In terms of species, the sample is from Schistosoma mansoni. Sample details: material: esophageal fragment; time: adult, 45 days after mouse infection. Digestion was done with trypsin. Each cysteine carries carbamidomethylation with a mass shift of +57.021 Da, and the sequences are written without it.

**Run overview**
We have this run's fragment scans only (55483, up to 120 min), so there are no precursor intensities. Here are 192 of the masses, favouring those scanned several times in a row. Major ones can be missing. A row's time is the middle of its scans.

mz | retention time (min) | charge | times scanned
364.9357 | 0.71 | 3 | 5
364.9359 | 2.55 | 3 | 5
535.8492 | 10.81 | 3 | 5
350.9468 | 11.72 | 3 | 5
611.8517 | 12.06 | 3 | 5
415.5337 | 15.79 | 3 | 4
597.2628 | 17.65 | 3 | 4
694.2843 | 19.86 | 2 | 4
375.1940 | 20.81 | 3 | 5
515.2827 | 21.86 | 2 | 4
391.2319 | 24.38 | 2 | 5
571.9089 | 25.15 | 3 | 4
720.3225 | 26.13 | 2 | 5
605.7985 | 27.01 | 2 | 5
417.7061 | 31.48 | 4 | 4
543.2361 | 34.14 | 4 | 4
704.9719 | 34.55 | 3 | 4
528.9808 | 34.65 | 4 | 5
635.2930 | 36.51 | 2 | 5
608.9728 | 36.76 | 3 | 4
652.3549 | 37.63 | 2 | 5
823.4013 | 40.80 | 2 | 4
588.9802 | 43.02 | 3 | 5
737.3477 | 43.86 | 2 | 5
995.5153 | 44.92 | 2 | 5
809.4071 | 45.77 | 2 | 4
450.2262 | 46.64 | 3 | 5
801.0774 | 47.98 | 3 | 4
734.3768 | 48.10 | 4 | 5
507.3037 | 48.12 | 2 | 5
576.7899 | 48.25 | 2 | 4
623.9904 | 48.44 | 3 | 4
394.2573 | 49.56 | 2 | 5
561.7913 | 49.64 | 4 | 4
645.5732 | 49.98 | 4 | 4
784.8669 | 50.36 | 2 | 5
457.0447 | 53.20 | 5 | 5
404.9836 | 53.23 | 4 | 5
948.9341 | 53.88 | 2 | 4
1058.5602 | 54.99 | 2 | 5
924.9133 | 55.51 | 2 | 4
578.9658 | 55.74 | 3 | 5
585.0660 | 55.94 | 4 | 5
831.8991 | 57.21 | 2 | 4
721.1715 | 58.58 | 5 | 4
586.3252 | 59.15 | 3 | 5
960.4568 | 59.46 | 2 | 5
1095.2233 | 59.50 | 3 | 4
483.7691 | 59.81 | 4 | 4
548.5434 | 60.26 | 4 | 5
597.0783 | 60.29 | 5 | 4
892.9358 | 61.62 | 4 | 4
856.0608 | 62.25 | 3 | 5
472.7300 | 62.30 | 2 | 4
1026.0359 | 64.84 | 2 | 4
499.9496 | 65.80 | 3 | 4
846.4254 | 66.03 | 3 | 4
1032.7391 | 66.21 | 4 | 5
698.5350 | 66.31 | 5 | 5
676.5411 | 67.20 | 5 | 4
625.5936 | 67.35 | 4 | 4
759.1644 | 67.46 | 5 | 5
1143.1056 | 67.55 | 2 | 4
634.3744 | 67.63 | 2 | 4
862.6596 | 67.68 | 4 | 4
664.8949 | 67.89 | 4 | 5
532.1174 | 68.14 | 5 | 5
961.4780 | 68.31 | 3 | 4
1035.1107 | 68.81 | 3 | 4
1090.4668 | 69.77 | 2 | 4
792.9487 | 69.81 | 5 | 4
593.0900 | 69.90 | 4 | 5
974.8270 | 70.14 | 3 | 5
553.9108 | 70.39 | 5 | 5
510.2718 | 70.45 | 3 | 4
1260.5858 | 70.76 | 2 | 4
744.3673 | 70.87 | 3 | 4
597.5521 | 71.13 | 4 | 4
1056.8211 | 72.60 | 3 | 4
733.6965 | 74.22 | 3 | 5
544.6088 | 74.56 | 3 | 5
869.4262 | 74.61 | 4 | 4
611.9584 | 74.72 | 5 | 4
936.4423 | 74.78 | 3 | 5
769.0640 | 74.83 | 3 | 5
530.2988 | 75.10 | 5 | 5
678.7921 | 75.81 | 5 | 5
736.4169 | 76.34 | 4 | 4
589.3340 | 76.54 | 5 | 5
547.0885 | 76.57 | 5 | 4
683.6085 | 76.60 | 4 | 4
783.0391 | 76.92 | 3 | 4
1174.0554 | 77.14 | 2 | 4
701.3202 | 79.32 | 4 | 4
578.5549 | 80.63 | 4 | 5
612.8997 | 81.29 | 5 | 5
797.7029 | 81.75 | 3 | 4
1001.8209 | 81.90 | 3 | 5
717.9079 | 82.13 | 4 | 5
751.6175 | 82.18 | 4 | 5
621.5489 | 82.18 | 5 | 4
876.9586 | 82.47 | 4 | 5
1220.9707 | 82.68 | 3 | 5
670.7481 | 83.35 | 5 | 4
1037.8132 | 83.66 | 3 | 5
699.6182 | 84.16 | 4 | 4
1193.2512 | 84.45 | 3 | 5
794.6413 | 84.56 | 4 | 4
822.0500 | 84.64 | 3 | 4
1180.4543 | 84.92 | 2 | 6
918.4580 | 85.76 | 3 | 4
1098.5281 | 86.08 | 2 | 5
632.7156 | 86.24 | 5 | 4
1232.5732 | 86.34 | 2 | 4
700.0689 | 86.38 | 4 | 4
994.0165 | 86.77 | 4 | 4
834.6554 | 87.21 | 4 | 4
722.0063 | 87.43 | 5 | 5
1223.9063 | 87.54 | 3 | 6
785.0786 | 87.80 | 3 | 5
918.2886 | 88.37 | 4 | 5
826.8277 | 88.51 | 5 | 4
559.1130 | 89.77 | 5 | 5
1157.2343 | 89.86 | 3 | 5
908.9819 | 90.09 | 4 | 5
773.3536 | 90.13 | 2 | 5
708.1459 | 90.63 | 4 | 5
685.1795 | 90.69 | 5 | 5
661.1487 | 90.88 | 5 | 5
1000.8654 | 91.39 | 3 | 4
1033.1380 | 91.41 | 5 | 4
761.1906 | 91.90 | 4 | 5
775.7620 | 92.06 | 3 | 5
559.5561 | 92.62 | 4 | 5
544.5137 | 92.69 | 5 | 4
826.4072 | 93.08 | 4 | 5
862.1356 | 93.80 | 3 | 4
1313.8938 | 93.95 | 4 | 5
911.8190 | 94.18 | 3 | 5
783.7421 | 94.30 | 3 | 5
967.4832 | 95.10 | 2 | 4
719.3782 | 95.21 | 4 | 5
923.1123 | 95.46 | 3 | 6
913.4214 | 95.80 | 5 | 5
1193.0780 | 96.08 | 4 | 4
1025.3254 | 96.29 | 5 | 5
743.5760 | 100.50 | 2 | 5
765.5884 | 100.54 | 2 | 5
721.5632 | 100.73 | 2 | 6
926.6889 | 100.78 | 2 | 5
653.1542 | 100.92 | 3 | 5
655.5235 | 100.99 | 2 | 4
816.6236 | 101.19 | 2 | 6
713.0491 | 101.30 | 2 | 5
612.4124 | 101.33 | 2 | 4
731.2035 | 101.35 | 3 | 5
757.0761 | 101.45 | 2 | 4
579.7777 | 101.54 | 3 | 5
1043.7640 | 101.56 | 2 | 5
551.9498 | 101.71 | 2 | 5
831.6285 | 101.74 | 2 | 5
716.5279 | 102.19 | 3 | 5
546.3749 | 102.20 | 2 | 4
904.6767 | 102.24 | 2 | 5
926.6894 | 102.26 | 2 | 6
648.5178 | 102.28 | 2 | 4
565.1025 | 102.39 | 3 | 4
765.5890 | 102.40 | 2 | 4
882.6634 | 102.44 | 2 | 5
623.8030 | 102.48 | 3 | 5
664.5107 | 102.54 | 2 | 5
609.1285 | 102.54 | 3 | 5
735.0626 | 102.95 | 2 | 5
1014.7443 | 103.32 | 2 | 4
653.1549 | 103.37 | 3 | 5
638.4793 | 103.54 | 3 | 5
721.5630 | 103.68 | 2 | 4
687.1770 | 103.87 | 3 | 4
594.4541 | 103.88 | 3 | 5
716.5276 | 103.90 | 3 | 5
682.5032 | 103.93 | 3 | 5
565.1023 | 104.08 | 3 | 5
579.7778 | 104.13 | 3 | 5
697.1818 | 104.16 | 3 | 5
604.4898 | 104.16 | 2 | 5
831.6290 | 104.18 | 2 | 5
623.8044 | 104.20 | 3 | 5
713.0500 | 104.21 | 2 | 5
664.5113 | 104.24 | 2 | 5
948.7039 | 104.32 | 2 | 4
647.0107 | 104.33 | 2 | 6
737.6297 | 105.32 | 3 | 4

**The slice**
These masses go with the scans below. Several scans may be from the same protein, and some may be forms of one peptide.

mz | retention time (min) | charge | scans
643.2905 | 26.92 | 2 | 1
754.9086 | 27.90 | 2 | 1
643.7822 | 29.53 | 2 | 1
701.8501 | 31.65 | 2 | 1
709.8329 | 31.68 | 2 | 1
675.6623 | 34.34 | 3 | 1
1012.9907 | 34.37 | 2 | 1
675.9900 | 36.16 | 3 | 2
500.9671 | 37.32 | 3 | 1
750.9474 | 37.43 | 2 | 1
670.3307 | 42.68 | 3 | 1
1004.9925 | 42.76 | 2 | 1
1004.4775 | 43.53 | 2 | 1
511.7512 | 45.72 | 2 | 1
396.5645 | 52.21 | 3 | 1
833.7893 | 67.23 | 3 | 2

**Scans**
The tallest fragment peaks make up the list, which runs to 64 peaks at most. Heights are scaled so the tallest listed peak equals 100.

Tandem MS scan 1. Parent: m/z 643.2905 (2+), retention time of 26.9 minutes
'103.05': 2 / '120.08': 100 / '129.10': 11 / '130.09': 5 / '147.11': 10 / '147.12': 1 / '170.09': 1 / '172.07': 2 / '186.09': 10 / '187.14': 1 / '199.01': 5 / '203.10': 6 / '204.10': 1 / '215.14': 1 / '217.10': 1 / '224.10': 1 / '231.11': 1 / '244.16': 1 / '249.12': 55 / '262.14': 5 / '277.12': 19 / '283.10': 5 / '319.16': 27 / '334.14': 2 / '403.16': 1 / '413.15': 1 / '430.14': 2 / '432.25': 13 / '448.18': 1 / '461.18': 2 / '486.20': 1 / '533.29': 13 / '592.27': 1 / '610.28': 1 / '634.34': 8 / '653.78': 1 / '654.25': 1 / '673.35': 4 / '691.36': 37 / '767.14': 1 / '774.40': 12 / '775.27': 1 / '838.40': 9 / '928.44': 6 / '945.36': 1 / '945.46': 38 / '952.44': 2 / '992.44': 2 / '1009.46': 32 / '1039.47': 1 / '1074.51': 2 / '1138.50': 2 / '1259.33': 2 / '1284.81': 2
Marked peaks: immonium F 120.08, a2 249.12, y10-CH4SO 945.46, y7 691.36, y10 1009.46, y3 319.16, b2 277.12, y5 533.29, y4 432.25, y8-CH4SO 774.40, y1-H2O 129.10, y1 147.11, y8 838.40, y6 634.34, int. TT 203.10, y1-NH3 130.09, y2 262.14, y7-H2O 673.35, b3 334.14, y9 952.44, int. GN 172.07, y10-NH3 992.44, y11 1138.50, y11-CH4SO 1074.51, int. TL 215.14, int. TL-CO 187.14, b4 448.18
Matches: {"FEGNM[+15.9949]GTTLGDK": "99%"}
Protein: Fructose-bisphosphate aldolase (P53442)

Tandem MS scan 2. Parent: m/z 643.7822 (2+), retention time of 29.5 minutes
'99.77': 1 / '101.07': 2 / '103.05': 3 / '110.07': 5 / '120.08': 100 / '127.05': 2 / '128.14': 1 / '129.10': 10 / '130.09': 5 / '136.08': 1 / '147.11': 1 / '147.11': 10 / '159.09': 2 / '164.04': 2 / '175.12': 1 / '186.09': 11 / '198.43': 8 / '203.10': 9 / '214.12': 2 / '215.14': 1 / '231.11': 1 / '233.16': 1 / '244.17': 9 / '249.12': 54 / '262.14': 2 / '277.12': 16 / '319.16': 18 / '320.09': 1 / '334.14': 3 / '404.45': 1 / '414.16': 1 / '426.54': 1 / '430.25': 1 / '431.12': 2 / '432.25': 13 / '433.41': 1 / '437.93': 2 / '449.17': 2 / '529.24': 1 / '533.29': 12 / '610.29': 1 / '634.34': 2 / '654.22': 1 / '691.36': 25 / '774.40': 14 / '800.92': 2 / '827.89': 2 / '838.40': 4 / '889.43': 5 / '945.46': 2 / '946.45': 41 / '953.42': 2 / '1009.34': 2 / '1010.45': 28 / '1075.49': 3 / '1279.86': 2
Compared with scan 1, this peptide measures about 0.98 Da heavier. The peaks in common include scan 1's y1, y2, y3, y4, y5, y6, y7 and y8. Shifted by that mass: scan 1's b4 to 449.17, y9 to 953.42, y10 to 1010.45.
Marked peaks: immonium F 120.08, a2 249.12, y10-CH4SO 946.45, y10 1010.45, y7 691.36, y3 319.16, b2 277.12, y8-CH4SO 774.40, y4 432.25, y5 533.29, y1-H2O 129.10, y1 147.11, int. TT 203.10, y1-NH3 130.09, y9-CH4SO 889.43, y8 838.40, y11-CH4SO 1075.49, b3 334.14, y2 262.14, y9 953.42, y6 634.34, b4 449.17, int. GN[+0.9840]M[+15.9949] 320.09, int. TL 215.14
Matches: {"FEGN[+0.9840]M[+15.9949]GTTLGDK": "99%"}
Protein: Fructose-bisphosphate aldolase (P53442)

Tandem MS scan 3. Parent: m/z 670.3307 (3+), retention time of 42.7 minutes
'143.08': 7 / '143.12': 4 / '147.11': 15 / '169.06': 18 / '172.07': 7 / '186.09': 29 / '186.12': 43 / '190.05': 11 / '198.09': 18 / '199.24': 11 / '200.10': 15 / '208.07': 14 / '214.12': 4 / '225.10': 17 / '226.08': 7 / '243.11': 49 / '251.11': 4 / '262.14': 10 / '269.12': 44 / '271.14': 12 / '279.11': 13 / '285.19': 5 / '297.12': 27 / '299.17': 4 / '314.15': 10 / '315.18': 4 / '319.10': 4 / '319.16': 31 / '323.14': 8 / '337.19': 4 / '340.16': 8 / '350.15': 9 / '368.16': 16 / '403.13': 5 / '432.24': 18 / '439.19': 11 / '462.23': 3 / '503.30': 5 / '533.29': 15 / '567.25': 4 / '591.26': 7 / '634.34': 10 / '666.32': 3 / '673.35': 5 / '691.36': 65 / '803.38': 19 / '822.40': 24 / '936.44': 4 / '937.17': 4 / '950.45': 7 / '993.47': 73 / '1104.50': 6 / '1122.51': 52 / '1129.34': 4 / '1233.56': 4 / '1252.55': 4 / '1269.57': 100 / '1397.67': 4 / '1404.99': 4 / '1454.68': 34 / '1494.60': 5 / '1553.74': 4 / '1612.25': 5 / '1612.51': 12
Compared with scan 1, this peptide measures about 723.40 Da heavier. Recurring here: that scan's y1, y2, y3, y4, y5, y6 and y7.
Marked peaks: y12 1269.57, y10 993.47, y7 691.36, y11 1122.51, b3 243.11, int. GK 186.12, y14 1454.68, y3 319.16, b2 186.09, b4-NH3 297.12, y8 822.40, y4 432.24, b2-NH3 169.06, b3-H2O 225.10, b5-NH3 368.16, int. GAA 200.10, y1 147.11, y5 533.29, int. GAAA 271.14, b6-NH3 439.19, y2 262.14, y6 634.34, b4 314.15, int. NG 172.07, b3-NH3 226.08, int. AA 143.08, y11-H2O 1104.50, int. VGK 285.19, y7-H2O 673.35, y9 936.44, y13 1397.67, int. AAA 214.12, y12-NH3 1252.55, int. AAVG 299.17, int. GKFE 462.23
Matches: {"ANGAAAVGKFEGNMGTTLGDK": "98%"}
Protein: Fructose-bisphosphate aldolase (P53442)

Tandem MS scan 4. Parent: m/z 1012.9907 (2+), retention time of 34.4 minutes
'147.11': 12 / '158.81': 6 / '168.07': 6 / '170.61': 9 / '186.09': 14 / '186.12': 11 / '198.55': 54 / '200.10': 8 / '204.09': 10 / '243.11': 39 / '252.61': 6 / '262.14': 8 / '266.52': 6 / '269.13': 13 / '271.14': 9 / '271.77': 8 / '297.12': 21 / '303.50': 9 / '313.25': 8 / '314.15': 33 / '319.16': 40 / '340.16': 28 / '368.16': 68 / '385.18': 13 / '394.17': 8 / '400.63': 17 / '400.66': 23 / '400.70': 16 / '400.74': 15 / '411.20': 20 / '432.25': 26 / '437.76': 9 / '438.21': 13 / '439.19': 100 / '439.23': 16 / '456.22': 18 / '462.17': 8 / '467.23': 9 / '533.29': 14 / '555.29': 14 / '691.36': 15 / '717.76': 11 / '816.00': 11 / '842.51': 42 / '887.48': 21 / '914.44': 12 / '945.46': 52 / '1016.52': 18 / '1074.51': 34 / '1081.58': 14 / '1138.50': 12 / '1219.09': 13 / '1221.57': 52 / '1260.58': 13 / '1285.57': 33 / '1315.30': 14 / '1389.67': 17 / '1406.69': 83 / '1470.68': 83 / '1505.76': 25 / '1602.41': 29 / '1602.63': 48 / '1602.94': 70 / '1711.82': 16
Against scan 3, this peptide measures about 16.00 Da heavier. Recurring here: that scan's b3, b4, y1, y2, y3, y4, y5 and y7. Shifted by that mass: that scan's y11 to 1138.50, y12 to 1285.57, y14 to 1470.68.
Marked peaks: b6-NH3 439.19, y14 1470.68, y14-CH4SO 1406.69, b5-NH3 368.16, y10-CH4SO 945.46, y3 319.16, b3 243.11, y11-CH4SO 1074.51, b4 314.15, y12 1285.57, y4 432.25, y15-CH4SO 1505.76, b10 887.48, b4-NH3 297.12, b11 1016.52, b6 456.22, y17 1711.82, y7 691.36, y5 533.29, b2 186.09, b7 555.29, b5 385.18, b6-H2O 438.21, y1 147.11, y11 1138.50, int. GK 186.12, int. GAAA 271.14, y2 262.14, int. GAA 200.10
Matches: {"ANGAAAVGKFEGNM[+15.9949]GTTLGDK": "98%"}
Protein: Fructose-bisphosphate aldolase (P53442)

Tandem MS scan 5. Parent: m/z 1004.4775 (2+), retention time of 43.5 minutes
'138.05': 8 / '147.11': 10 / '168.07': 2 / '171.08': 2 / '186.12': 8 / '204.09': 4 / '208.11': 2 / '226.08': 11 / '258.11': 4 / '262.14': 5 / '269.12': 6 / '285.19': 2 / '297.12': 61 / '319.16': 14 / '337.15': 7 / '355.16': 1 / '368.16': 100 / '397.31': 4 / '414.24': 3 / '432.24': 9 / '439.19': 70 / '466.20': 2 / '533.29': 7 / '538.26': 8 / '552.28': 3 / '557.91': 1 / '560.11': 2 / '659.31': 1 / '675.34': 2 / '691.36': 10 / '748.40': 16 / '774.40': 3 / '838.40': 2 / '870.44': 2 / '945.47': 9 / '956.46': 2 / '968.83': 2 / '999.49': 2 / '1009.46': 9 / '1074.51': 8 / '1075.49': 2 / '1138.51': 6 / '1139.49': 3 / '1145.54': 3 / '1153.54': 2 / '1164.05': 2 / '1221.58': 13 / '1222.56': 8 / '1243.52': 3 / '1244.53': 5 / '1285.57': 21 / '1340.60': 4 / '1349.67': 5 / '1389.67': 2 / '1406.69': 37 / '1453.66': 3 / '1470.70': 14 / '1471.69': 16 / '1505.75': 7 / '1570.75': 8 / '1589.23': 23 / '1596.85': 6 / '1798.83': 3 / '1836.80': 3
Relative to scan 4, the neutral mass is about 17.03 Da lighter. The peaks in common include that scan's y2, y3, y4, y5, y7, y11, y12 and y14. Moved by the same mass: that scan's b3 to 226.08, b4 to 297.12, b5 to 368.16, b6 to 439.19, b7 to 538.26.
Marked peaks: b5 368.16, b6 439.19, b4 297.12, y14-CH4SO 1406.69, y12 1285.57, y14 iso1 1471.69, y3 319.16, y14 1470.70, y12-CH4SO 1221.58, b3 226.08, y1 147.11, y7 691.36, y10 1009.46, y4 432.24, y10-CH4SO 945.47, y11-CH4SO 1074.51, b7 538.26, int. GK 186.12, y5 533.29, a4 269.12, y11 1138.51, y2 262.14, y13-CH4SO 1349.67, y8-CH4SO 774.40, y4-H2O 414.24, y14-NH3 1453.66, b10 870.44, b11 999.49, int. VGK 285.19, y8 838.40, b13-NH3 1153.54
Matches: {"AN[-17.0265]GAAAVGKFEGNM[+15.9949]GTTLGDK": "70%", "another sequence or form": "30%"}
Protein: Fructose-bisphosphate aldolase (P53442), if the peptide is right

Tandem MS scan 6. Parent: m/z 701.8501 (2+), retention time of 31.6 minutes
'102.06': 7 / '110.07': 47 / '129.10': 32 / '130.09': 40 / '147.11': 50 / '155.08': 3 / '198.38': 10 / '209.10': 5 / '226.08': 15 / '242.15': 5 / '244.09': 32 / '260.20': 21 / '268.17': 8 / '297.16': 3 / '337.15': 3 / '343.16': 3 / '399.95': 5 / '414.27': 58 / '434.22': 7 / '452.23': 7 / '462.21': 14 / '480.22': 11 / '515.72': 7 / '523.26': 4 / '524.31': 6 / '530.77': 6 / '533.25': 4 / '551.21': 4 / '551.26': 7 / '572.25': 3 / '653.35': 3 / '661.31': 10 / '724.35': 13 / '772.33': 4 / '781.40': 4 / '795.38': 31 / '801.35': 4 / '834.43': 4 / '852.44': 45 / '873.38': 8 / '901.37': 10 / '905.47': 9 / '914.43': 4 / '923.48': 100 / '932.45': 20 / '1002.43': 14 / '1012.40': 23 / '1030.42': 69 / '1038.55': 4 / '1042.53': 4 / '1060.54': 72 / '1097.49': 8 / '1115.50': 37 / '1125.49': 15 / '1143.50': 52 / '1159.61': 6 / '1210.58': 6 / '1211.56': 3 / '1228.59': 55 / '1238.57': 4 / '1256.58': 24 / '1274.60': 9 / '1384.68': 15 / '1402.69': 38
Marked peaks: y8 923.48, y9 1060.54, b9 1030.42, a11 1228.59, b10 1143.50, y1 147.11, immonium H 110.07, y7 852.44, y1-NH3 130.09, precursor 1402.69, a10 1115.50, b2 244.09, y1-H2O 129.10, b11 1256.58, b9-H2O 1012.40, y2 260.20, b2-H2O 226.08, b10-H2O 1125.49, b4-H2O 462.21, a9 1002.43, b4 480.22, b8 901.37, y8-H2O 905.47, a8 873.38, a4 452.23, a1 102.06, b5 551.26, b9++ 515.72, y9++ 530.77, y10 1159.61, int. HA 209.10, y7-H2O 834.43, b11-H2O 1238.57, y9-H2O 1042.53, y6 781.40, b5-H2O 533.25, a5 523.26, b10++ 572.25, y5 653.35, b3 343.16
Matches: {"ENVHAAQEELLK and a sodium ion in place of a proton (+21.982 Da), position not fixed by the fragments": "90%"}
Protein: Fructose-bisphosphate aldolase (P53442)

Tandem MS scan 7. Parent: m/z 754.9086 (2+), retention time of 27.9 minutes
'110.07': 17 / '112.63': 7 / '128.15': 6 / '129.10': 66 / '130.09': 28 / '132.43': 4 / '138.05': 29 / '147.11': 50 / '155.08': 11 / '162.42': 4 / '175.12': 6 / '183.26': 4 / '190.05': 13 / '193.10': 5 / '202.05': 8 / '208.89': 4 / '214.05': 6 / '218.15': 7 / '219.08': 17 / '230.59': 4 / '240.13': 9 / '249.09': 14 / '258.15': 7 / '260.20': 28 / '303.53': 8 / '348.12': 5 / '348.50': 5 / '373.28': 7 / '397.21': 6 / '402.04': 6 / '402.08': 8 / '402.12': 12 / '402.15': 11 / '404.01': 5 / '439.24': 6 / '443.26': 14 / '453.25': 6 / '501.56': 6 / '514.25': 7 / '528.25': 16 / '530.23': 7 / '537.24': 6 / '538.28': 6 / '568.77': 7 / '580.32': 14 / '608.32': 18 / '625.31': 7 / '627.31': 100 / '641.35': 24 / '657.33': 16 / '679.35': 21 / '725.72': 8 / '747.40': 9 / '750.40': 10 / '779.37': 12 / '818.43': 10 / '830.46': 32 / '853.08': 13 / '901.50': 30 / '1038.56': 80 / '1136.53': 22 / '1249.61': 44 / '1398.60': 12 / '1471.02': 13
Relative to scan 6, the neutral mass is about 106.12 Da heavier. Shared peaks include scan 6's y1 and y2. Shifted by that mass, divided by the ion's charge: that scan's b9 to 1136.53 (b10 here), b9++ to 568.77 (b10++ here), b10 to 1249.61 (b11 here), b10++ to 625.31 (b11++ here).
Marked peaks: y9 1038.56, y1-H2O 129.10, y1 147.11, b11 1249.61, y7 830.46, y8 901.50, y2 260.20, y1-NH3 130.09, b10 1136.53, b6 679.35, b5 608.32, immonium H 110.07, a5 580.32, b7 750.40, b2-H2O 240.13, b2 258.15, y3 373.28, b11++ 625.31, b10++ 568.77, b4-H2O 453.25
Matches: {"KENVHAAQEELLK": "99%"}
Protein: Fructose-bisphosphate aldolase (P53442)

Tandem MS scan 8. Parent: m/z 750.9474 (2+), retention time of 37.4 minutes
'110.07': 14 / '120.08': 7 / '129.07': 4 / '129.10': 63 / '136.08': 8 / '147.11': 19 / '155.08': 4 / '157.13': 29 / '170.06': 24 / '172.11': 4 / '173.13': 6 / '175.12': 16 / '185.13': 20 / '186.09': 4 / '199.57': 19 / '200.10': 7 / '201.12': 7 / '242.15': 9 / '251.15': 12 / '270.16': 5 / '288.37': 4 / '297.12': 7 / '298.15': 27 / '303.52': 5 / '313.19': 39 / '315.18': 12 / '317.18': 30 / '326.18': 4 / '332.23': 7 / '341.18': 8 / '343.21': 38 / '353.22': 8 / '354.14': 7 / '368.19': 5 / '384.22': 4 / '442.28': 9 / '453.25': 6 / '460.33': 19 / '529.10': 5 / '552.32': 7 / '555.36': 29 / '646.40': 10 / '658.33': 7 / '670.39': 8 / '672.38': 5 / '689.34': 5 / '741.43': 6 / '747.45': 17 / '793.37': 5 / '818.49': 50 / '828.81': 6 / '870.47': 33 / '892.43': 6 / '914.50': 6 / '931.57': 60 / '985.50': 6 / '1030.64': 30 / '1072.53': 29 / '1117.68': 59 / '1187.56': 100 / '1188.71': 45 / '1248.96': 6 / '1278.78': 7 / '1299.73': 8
Marked peaks: y1-H2O 129.10, y8 931.57, y10 1117.68, y7 818.49, y11 1188.71, b3 313.19, y9 1030.64, a2 157.13, b2 185.13, y1 147.11, y4 460.33, y6 747.45, y5 646.40, y12-NH3 1299.73, y3 332.23, b6-H2O 552.32, b5-H2O 453.25, b4 384.22
Matches: {"ALQASVLATWKGKK": "99%"}
Protein: Fructose-bisphosphate aldolase (P53442)

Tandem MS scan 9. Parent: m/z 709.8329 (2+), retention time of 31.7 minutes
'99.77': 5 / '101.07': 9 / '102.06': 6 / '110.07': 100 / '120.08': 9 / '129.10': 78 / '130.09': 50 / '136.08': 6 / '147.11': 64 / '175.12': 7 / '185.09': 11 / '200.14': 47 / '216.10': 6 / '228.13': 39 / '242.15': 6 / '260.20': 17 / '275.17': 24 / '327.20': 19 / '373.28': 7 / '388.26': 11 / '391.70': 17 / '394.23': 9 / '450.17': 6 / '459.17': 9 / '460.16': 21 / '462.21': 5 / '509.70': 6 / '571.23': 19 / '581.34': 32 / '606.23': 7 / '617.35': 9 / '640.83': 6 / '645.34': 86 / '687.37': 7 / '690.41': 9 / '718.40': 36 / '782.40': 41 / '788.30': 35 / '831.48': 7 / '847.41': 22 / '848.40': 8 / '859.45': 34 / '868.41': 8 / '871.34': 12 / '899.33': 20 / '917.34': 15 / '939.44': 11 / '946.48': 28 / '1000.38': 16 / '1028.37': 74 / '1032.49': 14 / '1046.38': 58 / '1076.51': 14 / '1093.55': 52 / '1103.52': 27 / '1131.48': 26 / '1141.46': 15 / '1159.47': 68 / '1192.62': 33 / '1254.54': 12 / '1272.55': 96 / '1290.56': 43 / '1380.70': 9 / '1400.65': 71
Relative to scan 6, the neutral mass is about 15.97 Da heavier. The peaks in common include that scan's y1 and y2. Moved by the same mass: that scan's b8 to 917.34, b9 to 1046.38, b10 to 1159.47, b11 to 1272.55, y7 to 868.41.
Marked peaks: immonium H 110.07, b11 1272.55, y1-H2O 129.10, b9-H2O 1028.37, b10 1159.47, y1 147.11, b9 1046.38, y1-NH3 130.09, a10 1131.48, b8-H2O 899.33, b10-H2O++ 571.23, y2 260.20, b10-H2O 1141.46, b8 917.34, y9 1076.51, b11-H2O 1254.54, y8 939.44, immonium Q 101.07, b8++ 459.17, y7 868.41, y3 373.28, b8-H2O++ 450.17, a1 102.06, a2 216.10, b4-H2O 462.21
Matches: {"ENVHAAQEELLK plus a calcium ion in place of two protons (+37.947 Da), site not determined": "90%"}
Protein: Fructose-bisphosphate aldolase (P53442)

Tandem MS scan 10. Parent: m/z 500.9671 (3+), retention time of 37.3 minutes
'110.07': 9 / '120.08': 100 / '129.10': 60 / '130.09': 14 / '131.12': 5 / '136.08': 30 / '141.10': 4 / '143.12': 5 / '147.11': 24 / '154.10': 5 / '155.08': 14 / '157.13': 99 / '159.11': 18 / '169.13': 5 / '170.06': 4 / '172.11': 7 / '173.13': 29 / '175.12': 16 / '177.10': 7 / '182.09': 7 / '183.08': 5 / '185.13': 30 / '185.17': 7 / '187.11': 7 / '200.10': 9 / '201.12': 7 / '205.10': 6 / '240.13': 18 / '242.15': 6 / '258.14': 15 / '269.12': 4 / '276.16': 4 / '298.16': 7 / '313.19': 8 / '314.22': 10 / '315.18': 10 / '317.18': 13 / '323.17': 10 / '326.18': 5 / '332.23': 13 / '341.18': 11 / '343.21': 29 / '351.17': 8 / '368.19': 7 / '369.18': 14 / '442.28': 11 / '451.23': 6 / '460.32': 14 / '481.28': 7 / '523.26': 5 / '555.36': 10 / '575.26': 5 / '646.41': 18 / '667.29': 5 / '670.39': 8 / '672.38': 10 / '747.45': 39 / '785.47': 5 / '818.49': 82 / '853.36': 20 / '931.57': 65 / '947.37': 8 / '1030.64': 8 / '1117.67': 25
Same neutral mass as scan 8, at another charge and at about the same time. Recurring here: scan 8's y3, y4, y5, y6, y7, y8, y9 and y10.
Marked peaks: a2 157.13, y7 818.49, y8 931.57, y1-H2O 129.10, y6 747.45, b2 185.13, y10 1117.67, y1 147.11, y5 646.41, int. ASV-H2O 240.13, int. SV-CO 159.11, int. ASV 258.14, y1-NH3 130.09, y4 460.32, y3 332.23, int. WK 315.18, y3-H2O 314.22, int. QA 200.10, b3 313.19, y9 1030.64, int. SV 187.11, int. QA-CO 172.11, int. LQ 242.15
Matches: {"ALQASVLATWKGKK": "99%"}
Protein: Fructose-bisphosphate aldolase (P53442)

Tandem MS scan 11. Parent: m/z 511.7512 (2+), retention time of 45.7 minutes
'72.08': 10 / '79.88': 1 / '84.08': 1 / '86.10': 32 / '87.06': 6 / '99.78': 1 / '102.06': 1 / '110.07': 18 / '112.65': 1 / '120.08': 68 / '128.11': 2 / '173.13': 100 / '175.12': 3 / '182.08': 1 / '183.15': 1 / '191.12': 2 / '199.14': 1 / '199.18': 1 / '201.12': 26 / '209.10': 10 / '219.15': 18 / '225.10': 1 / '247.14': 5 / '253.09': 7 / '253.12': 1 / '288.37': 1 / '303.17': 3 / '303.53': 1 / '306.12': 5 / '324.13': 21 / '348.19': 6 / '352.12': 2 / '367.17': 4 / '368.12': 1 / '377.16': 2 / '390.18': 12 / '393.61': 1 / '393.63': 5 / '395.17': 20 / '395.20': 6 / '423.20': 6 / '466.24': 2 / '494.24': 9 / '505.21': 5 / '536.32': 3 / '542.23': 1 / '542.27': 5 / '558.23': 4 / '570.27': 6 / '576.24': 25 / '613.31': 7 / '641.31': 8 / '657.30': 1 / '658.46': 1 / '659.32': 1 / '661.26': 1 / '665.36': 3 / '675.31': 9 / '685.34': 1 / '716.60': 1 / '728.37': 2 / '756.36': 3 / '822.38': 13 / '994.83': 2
Marked peaks: a2 173.13, immonium F 120.08, immonium L/I 86.10, b2 201.12, y5 576.24, int. AN[+0.9840]H 324.13, int. AN[+0.9840]HA 395.17, int. FV-CO 219.15, immonium H 110.07, y7 822.38, y3 390.18, immonium V 72.08, int. HA 209.10, y6 675.31, int. N[+0.9840]H 253.09, int. VAN[+0.9840]H 423.20, b3 348.19, int. FV 247.14, y4 505.21, y1 182.08, int. N[+0.9840]H-CO 225.10, y2 253.12
Matches: {"SLFVAN[+0.9840]HAY": "99%"}
Protein: Fructose-bisphosphate aldolase (P53442)

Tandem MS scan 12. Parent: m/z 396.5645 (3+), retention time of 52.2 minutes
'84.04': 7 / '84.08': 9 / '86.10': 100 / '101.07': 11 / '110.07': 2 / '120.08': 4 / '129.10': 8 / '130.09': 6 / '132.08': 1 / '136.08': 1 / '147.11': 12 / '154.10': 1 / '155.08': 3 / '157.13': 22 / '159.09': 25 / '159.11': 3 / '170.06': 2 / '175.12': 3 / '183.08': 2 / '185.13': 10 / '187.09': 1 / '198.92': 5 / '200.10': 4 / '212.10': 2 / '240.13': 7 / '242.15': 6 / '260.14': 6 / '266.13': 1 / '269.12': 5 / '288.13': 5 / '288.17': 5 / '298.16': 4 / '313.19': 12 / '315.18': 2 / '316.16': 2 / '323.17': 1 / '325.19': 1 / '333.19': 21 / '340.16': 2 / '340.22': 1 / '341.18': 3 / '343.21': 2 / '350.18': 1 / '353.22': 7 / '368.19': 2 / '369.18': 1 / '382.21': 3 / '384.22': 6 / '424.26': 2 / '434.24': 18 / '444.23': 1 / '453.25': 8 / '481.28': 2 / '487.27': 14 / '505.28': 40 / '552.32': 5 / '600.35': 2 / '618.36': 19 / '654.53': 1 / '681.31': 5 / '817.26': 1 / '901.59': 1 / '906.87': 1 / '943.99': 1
Relative to scan 10, the neutral mass is about 313.21 Da lighter. The peaks in common include scan 10's b2, b3 and y1. Shifted by that mass: that scan's y5 to 333.19 (y2 here), y6 to 434.24 (y3 here), y7 to 505.28 (y4 here), y8 to 618.36 (y5 here).
Marked peaks: immonium L/I 86.10, y4 505.28, immonium W 159.09, a2 157.13, y2 333.19, y5 618.36, y3 434.24, y4-H2O 487.27, b3 313.19, y1 147.11, immonium Q 101.07, b2 185.13, immonium K-NH3 84.08, b5-H2O 453.25, y1-H2O 129.10, immonium Q-NH3 84.04, int. LQ 242.15, y1-NH3 130.09, b4 384.22, int. TW-CO 260.14, b6-H2O 552.32, int. TW 288.13, int. QA 200.10, y2-NH3 316.16, y2-H2O 315.18, y5-H2O 600.35
Matches: {"ALQASVLATWK": "99%"}
Protein: Fructose-bisphosphate aldolase (P53442)

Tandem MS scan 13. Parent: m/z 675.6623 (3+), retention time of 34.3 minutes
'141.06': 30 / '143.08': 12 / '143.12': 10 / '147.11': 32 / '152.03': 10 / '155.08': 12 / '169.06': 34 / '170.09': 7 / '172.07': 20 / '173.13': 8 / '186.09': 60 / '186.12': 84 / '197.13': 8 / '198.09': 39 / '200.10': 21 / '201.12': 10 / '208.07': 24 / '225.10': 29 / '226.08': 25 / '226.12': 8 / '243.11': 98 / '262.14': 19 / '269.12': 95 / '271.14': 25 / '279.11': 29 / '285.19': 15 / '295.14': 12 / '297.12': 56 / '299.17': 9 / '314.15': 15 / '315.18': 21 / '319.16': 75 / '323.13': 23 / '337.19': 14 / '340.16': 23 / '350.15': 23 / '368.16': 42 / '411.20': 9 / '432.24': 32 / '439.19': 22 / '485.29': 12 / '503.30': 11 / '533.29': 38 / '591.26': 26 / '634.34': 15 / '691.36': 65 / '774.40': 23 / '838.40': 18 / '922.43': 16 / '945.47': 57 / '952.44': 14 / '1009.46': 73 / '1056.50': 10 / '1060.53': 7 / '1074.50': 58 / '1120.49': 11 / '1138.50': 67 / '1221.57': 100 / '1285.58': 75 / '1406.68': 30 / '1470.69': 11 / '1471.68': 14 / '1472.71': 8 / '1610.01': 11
The same neutral mass as scan 4, in a different charge state and at about the same time. The peaks in common include scan 4's y2, y3, y4, y5, y7, y11, y12 and y14.
Marked peaks: y12-CH4SO 1221.57, b3 243.11, int. GK 186.12, y3 319.16, y12 1285.58, y10 1009.46, y11 1138.50, y7 691.36, b2 186.09, y11-CH4SO 1074.50, y10-CH4SO 945.47, b4-NH3 297.12, b5-NH3 368.16, y5 533.29, b2-NH3 169.06, y4 432.24, y1 147.11, y14-CH4SO 1406.68, b3-H2O 225.10, int. GAAA 271.14, b3-NH3 226.08, y8-CH4SO 774.40, b6-NH3 439.19, int. GAA 200.10, int. NG 172.07, y2 262.14, y8 838.40, b4 314.15, int. VGK 285.19, y6 634.34, y14 iso1 1471.68, y9 952.44, int. AA 143.08, y14 1470.69, y11-H2O 1120.49, int. AAVG 299.17
Matches: {"ANGAAAVGKFEGNM[+15.9949]GTTLGDK": "99%"}
Protein: Fructose-bisphosphate aldolase (P53442)

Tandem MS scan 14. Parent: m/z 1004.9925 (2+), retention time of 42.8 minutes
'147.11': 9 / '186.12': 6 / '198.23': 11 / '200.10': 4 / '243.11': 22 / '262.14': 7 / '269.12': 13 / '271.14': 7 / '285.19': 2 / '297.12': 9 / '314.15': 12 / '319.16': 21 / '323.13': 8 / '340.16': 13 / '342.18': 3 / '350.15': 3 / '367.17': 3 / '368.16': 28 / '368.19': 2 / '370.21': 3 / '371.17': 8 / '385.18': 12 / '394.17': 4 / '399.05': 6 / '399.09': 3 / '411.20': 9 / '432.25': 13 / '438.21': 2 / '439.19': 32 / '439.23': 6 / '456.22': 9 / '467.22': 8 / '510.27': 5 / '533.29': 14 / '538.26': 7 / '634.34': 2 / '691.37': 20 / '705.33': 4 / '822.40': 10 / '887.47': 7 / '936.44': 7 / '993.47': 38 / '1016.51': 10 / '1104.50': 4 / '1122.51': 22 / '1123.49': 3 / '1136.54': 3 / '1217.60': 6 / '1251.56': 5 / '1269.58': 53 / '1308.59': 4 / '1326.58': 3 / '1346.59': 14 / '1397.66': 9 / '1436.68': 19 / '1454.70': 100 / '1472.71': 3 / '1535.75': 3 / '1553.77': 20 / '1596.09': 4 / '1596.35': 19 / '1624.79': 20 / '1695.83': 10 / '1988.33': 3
The same neutral mass as scan 3, in a different charge state and at about the same time. Shared peaks include that scan's y6, y7, y8, y9, y10, y11, y12 and y14.
Marked peaks: y14 1454.70, y12 1269.58, y10 993.47, b6-NH3 439.19, b5-NH3 368.16, b3 243.11, y11 1122.51, y3 319.16, y16 1624.79, y7 691.37, y15 1553.77, y14-H2O 1436.68, y5 533.29, y4 432.25, b5 385.18, b4 314.15, y8 822.40, b11 1016.51, y17 1695.83, b6 456.22, b4-NH3 297.12, y1 147.11, b10 887.47, int. GAAA 271.14, y9 936.44, b7-NH3 538.26, y2 262.14, int. GK 186.12, y12-H2O 1251.56, int. GAA 200.10, y11-H2O 1104.50, b5-H2O 367.17, y15-H2O 1535.75, int. VGK 285.19, b6-H2O 438.21, y6 634.34
Matches: {"ANGAAAVGKFEGNMGTTLGDK": "98%"}
Protein: Fructose-bisphosphate aldolase (P53442)

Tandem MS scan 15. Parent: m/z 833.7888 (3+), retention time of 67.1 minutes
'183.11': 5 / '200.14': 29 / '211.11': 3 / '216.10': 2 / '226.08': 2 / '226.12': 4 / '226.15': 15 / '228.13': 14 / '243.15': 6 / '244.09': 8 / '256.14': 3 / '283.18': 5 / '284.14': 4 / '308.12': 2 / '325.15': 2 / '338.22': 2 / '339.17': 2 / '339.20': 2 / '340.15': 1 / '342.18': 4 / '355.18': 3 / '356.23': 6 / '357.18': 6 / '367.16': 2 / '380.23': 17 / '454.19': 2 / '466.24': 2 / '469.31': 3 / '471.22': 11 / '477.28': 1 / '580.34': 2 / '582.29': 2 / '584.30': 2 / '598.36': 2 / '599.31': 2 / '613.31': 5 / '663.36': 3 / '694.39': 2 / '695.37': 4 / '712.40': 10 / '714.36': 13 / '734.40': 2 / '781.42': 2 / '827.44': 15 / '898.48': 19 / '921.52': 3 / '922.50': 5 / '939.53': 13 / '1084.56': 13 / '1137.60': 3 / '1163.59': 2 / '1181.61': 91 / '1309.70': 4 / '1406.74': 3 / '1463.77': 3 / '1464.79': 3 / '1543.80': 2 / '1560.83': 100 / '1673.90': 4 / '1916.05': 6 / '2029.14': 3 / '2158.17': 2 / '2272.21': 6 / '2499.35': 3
Marked peaks: y14 1560.83, y10 1181.61, a2 200.14, y8 898.48, int. PGPK 380.23, y7 827.44, int. PK 226.15, b2 228.13, y9 1084.56, b8 939.53, y6 714.36, b4 471.22, int. NE 244.09, y17 1916.05, int. LNE 357.18, int. NK 243.15, int. INK 356.23, y20 2272.21, int. GPK 283.18, b8-NH3 922.50, y5 613.31, b3 342.18, y12-NH3++ 695.37, y11 1309.70, int. PW 284.14, y18 2029.14, int. PWA 355.18, precursor 2499.35, b8-H2O 921.52, y12 1406.74, int. INKI 469.31, int. PGPKPW 663.36, int. PW-CO 256.14, b2-NH3 211.11, y13 1463.77, y10-H2O 1163.59, b4-NH3 454.19, y19 2158.17, y14-NH3 1543.80, int. NE-H2O 226.08, int. NE-CO 216.10, b3-NH3 325.15, b5 584.30, int. LNE-H2O 339.17, y4 466.24, int. PGPKP 477.28
Matches: {"NLNEINKIPGPKPWALTFSFGR": "95%"}
Protein: Fructose-bisphosphate aldolase (P53442)

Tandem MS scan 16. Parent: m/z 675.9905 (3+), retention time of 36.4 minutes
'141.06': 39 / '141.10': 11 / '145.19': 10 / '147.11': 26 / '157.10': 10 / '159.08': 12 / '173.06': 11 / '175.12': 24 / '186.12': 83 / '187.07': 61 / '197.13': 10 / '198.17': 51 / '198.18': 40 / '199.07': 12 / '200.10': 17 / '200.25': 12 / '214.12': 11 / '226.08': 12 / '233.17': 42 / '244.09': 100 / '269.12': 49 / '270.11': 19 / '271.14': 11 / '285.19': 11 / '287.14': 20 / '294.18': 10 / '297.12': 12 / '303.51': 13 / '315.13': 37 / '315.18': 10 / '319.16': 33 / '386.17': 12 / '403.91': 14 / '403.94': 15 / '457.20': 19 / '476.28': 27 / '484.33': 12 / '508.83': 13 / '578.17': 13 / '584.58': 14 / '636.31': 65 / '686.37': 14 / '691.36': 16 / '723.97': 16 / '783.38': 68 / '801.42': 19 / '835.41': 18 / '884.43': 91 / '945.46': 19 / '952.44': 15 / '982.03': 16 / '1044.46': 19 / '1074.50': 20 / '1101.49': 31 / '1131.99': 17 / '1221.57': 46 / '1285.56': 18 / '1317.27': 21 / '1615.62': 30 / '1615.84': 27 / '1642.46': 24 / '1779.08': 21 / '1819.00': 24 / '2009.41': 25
Compared with scan 4, the neutral mass is about 0.98 Da heavier. Recurring here: scan 4's y1, y3, y7 and y12. Moved by the same mass: scan 4's b2 to 187.07, b3 to 244.09, b4 to 315.13, b5 to 386.17, b6 to 457.20.
Marked peaks: b3 244.09, b2 187.07, y12-CH4SO 1221.57, b4 315.13, y3 319.16, y1 147.11, y11-CH4SO 1074.50, a4 287.14, b6 457.20, y10-CH4SO 945.46, y12 1285.56, int. GAA 200.10, y7 691.36, y9 952.44, a2 159.08, b3-H2O 226.08, b5 386.17, b4-H2O 297.12, int. GAAA 271.14, int. AAA 214.12, int. VGK 285.19
Matches: {"AN[+0.9840]GAAAVGKFEGNM[+15.9949]GTTLGDK": "98%"}
Protein: Fructose-bisphosphate aldolase (P53442)

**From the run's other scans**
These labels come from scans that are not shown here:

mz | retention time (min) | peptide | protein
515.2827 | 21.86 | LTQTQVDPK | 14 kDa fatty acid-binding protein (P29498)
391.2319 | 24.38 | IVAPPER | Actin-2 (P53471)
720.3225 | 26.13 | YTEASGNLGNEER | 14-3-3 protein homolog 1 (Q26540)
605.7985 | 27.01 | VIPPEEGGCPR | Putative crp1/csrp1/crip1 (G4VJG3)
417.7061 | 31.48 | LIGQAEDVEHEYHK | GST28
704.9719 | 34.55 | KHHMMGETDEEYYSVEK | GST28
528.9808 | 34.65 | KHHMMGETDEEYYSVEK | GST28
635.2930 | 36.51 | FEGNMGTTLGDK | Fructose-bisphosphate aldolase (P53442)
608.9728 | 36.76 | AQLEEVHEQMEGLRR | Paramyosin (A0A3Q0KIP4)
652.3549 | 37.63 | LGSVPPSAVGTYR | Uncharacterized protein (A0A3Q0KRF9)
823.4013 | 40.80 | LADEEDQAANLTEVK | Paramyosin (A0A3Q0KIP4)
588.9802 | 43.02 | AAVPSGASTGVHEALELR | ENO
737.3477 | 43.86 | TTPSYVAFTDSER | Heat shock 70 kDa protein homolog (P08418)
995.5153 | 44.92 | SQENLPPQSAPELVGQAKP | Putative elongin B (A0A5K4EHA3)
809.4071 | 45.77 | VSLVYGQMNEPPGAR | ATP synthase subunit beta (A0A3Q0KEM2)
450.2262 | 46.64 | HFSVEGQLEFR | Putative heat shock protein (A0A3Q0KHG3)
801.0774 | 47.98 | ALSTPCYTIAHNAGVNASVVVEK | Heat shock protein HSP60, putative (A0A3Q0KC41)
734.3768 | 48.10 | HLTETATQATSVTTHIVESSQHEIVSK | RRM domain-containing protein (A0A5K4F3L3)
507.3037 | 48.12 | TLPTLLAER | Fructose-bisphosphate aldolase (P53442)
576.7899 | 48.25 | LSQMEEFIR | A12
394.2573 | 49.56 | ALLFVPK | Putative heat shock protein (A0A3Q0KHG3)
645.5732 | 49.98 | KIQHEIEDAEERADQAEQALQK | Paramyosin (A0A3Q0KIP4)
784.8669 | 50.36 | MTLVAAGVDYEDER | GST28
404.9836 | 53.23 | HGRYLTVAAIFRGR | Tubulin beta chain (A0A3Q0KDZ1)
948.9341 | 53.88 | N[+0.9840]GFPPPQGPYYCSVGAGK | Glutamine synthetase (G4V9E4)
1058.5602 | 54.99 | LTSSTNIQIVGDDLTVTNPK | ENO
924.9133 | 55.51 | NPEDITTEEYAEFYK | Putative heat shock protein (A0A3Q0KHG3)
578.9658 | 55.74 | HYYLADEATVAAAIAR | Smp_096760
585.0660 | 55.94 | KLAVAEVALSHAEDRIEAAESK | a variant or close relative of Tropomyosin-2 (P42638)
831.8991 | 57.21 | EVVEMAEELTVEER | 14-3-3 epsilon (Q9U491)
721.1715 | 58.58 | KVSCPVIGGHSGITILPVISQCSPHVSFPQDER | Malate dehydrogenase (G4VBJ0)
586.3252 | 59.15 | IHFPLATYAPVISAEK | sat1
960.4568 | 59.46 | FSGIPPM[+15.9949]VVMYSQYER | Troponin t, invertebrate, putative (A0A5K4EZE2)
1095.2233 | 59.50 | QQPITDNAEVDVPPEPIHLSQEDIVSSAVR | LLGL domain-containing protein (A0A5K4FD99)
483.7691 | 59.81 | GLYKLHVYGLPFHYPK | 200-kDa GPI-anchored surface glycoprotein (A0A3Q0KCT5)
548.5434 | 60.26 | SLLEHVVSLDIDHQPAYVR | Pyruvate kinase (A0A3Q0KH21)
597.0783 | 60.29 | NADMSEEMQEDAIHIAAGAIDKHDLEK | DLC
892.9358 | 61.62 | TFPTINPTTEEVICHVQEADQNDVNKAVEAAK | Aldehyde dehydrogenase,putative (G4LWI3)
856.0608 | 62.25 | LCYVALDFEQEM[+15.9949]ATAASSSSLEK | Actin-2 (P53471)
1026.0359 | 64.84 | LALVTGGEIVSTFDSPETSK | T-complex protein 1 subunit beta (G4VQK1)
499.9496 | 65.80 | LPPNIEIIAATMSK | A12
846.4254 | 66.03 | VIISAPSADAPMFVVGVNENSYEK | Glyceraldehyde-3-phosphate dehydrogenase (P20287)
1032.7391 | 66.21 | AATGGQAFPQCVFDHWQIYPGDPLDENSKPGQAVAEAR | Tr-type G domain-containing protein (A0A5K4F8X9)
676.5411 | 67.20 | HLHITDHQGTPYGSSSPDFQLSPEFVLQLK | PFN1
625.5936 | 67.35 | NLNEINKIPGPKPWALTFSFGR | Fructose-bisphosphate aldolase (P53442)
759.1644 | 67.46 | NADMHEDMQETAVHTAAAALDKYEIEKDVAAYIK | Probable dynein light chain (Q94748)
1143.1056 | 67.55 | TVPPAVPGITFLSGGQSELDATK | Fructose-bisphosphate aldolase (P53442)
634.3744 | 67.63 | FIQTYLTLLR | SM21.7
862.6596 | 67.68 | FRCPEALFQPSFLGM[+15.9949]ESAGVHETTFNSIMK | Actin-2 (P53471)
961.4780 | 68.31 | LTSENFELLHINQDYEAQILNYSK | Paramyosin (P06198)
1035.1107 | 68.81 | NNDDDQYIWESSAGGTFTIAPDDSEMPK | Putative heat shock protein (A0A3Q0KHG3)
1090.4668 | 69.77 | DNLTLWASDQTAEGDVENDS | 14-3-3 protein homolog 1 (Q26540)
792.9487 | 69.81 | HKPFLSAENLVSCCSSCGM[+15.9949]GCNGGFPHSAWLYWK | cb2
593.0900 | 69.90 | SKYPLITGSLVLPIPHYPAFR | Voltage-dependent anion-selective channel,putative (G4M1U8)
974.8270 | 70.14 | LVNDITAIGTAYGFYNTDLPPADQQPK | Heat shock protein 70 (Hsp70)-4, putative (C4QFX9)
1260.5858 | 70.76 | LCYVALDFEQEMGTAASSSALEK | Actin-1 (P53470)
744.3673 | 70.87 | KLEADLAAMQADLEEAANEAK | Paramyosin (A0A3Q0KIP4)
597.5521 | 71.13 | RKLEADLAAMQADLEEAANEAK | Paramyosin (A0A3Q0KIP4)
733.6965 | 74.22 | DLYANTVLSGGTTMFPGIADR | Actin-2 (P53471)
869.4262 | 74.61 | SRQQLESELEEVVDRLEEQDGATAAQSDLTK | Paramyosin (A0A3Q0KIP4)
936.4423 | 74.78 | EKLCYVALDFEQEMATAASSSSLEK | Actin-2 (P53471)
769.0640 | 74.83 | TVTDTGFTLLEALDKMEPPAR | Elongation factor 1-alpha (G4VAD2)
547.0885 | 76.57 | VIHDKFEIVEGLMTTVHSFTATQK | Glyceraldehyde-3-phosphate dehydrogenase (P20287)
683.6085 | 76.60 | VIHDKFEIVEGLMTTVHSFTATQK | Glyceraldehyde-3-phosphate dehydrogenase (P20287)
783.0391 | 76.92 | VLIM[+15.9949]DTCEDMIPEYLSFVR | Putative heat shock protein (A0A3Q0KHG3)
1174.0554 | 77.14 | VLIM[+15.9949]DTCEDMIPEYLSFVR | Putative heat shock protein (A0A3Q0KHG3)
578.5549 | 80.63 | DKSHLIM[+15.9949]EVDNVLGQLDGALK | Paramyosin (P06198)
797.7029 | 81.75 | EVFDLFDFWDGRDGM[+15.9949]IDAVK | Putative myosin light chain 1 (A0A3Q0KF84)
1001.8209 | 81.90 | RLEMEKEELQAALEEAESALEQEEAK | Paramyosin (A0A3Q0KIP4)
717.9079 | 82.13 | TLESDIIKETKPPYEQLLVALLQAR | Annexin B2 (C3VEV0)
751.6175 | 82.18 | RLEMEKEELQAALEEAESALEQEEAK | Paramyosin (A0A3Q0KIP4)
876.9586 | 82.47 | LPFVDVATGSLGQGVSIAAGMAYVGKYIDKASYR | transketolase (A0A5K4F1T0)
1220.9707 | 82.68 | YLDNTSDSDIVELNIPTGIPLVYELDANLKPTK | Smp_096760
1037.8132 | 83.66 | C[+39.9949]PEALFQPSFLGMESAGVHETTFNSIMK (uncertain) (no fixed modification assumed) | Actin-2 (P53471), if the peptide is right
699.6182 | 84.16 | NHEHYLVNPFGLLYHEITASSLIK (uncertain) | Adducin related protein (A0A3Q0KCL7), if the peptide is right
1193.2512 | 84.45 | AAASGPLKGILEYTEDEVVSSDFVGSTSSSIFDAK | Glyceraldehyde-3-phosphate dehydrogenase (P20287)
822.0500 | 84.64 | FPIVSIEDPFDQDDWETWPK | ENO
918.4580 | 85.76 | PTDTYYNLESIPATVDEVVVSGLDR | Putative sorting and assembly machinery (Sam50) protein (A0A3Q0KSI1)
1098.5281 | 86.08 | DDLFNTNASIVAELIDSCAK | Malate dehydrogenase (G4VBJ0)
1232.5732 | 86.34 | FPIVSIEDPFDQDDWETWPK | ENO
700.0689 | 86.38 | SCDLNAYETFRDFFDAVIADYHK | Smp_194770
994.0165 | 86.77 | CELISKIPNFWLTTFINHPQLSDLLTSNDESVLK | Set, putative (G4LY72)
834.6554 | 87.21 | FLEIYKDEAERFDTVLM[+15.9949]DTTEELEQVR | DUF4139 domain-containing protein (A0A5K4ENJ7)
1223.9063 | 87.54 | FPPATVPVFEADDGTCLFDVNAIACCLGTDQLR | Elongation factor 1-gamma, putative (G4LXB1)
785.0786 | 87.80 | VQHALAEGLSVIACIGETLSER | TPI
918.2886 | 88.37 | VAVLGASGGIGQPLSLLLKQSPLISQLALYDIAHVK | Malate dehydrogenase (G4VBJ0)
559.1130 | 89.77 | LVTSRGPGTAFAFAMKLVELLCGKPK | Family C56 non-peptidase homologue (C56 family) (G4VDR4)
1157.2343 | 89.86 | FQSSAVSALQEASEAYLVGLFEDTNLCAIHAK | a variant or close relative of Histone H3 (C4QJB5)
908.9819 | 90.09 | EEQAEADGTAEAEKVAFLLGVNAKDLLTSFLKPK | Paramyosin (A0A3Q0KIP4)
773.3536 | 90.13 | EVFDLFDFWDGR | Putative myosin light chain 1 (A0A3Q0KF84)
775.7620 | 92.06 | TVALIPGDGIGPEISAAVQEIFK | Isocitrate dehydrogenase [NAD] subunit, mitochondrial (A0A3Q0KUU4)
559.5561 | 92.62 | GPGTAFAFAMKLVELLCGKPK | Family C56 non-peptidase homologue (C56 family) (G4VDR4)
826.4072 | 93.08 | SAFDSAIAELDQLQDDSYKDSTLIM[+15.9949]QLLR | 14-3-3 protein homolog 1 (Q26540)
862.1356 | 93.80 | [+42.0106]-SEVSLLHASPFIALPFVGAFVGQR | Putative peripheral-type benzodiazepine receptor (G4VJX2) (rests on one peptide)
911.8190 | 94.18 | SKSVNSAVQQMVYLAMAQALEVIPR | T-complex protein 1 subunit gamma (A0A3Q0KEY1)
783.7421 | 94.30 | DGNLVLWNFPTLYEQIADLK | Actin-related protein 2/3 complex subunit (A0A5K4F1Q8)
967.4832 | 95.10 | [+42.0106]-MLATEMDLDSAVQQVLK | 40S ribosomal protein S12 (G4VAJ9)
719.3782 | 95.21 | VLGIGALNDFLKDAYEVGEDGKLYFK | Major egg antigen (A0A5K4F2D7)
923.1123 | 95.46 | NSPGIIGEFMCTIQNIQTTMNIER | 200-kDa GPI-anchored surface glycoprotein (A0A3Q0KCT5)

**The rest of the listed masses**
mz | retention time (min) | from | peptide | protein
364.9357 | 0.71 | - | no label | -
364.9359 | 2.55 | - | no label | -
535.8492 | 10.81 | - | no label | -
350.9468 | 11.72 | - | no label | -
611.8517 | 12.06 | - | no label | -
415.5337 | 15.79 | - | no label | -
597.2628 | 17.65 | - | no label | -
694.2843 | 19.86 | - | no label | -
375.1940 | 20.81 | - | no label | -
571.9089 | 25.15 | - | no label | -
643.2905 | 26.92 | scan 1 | FEGNM[+15.9949]GTTLGDK | Fructose-bisphosphate aldolase (P53442)
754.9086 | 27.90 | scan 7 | KENVHAAQEELLK | Fructose-bisphosphate aldolase (P53442)
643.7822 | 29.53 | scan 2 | FEGN[+0.9840]M[+15.9949]GTTLGDK | Fructose-bisphosphate aldolase (P53442)
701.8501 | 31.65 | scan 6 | ENVHAAQEELLK and a sodium ion in place of a proton (+21.982 Da), position not fixed by the fragments | Fructose-bisphosphate aldolase (P53442)
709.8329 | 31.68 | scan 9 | ENVHAAQEELLK + a calcium ion in place of two protons (+37.947 Da) (site open) | Fructose-bisphosphate aldolase (P53442)
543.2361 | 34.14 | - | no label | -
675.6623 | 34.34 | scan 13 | ANGAAAVGKFEGNM[+15.9949]GTTLGDK | Fructose-bisphosphate aldolase (P53442)
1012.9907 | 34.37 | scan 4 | ANGAAAVGKFEGNM[+15.9949]GTTLGDK | Fructose-bisphosphate aldolase (P53442)
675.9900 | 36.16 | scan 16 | AN[+0.9840]GAAAVGKFEGNM[+15.9949]GTTLGDK | Fructose-bisphosphate aldolase (P53442)
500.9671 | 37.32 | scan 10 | ALQASVLATWKGKK | Fructose-bisphosphate aldolase (P53442)
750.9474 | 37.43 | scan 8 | ALQASVLATWKGKK | Fructose-bisphosphate aldolase (P53442)
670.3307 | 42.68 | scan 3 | ANGAAAVGKFEGNMGTTLGDK | Fructose-bisphosphate aldolase (P53442)
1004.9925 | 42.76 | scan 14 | ANGAAAVGKFEGNMGTTLGDK | Fructose-bisphosphate aldolase (P53442)
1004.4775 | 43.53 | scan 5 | AN[-17.0265]GAAAVGKFEGNM[+15.9949]GTTLGDK (uncertain) | Fructose-bisphosphate aldolase (P53442), if the peptide is right
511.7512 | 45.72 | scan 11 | SLFVAN[+0.9840]HAY | Fructose-bisphosphate aldolase (P53442)
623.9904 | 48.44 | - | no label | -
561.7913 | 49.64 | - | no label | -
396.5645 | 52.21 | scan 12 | ALQASVLATWK | Fructose-bisphosphate aldolase (P53442)
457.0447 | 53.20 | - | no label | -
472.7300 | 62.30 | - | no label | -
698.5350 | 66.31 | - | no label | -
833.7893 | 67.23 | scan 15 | NLNEINKIPGPKPWALTFSFGR | Fructose-bisphosphate aldolase (P53442)
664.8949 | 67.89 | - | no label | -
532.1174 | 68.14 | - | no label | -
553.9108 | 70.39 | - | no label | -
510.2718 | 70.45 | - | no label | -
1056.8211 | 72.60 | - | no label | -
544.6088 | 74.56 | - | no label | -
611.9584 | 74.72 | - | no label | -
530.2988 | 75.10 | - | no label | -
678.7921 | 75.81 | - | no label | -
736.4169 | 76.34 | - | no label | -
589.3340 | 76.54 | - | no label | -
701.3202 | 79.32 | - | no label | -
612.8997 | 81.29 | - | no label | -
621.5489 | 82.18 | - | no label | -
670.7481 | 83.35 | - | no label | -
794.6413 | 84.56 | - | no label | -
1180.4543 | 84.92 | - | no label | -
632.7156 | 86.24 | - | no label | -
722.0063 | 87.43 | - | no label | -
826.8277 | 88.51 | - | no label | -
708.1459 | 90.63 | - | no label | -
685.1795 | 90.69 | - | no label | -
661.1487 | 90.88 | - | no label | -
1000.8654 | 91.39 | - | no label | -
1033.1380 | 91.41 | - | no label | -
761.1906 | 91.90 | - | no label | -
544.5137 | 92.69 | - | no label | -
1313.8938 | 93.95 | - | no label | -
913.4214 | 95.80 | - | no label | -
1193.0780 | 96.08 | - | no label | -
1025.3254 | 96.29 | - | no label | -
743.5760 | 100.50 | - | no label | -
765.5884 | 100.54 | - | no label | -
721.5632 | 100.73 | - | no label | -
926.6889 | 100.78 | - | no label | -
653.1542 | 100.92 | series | probably an ethoxylated polymer, one of a series 44.026 Da apart in neutral mass | -
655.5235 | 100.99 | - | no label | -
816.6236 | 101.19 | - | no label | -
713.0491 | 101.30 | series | probably an ethoxylated polymer, one of a series 44.026 Da apart in neutral mass | -
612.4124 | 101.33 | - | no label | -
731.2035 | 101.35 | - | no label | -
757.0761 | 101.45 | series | probably an ethoxylated polymer, one of a series 44.026 Da apart in neutral mass | -
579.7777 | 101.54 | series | probably an ethoxylated polymer, one of a series 44.026 Da apart in neutral mass | -
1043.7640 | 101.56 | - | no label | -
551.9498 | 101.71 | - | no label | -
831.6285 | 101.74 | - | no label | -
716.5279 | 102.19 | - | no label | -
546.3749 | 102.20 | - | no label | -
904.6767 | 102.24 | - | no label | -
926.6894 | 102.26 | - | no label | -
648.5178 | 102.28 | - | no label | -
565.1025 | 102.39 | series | probably an ethoxylated polymer, one of a series 44.026 Da apart in neutral mass | -
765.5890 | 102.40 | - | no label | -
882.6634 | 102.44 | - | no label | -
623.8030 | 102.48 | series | probably an ethoxylated polymer, one of a series 44.026 Da apart in neutral mass | -
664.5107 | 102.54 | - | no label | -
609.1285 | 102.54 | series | probably an ethoxylated polymer, one of a series 44.026 Da apart in neutral mass | -
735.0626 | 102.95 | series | probably an ethoxylated polymer, one of a series 44.026 Da apart in neutral mass | -
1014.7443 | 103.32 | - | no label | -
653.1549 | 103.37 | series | probably an ethoxylated polymer, one of a series 44.026 Da apart in neutral mass | -
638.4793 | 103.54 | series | probably an ethoxylated polymer, one of a series 44.026 Da apart in neutral mass | -
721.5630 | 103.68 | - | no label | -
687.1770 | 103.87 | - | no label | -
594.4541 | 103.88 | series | probably an ethoxylated polymer, one of a series 44.026 Da apart in neutral mass | -
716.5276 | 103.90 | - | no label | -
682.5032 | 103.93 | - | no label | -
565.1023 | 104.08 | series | probably an ethoxylated polymer, one of a series 44.026 Da apart in neutral mass | -
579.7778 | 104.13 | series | probably an ethoxylated polymer, one of a series 44.026 Da apart in neutral mass | -
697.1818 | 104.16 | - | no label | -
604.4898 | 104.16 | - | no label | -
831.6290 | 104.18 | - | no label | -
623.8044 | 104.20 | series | probably an ethoxylated polymer, one of a series 44.026 Da apart in neutral mass | -
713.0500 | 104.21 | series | probably an ethoxylated polymer, one of a series 44.026 Da apart in neutral mass | -
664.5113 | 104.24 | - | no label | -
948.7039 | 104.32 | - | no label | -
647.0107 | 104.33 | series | probably an ethoxylated polymer, one of a series 44.026 Da apart in neutral mass | -
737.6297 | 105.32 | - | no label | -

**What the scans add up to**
- Scans 1, 2, 3, 4, 6, 7, 8, 9, 10, 11, 12, 13, 14, 15 and 16: 8 peptides of Fructose-bisphosphate aldolase (P53442). These scans cover residues 283-330 and 334-363 of its 363 residues. Scan 5 may belong here too.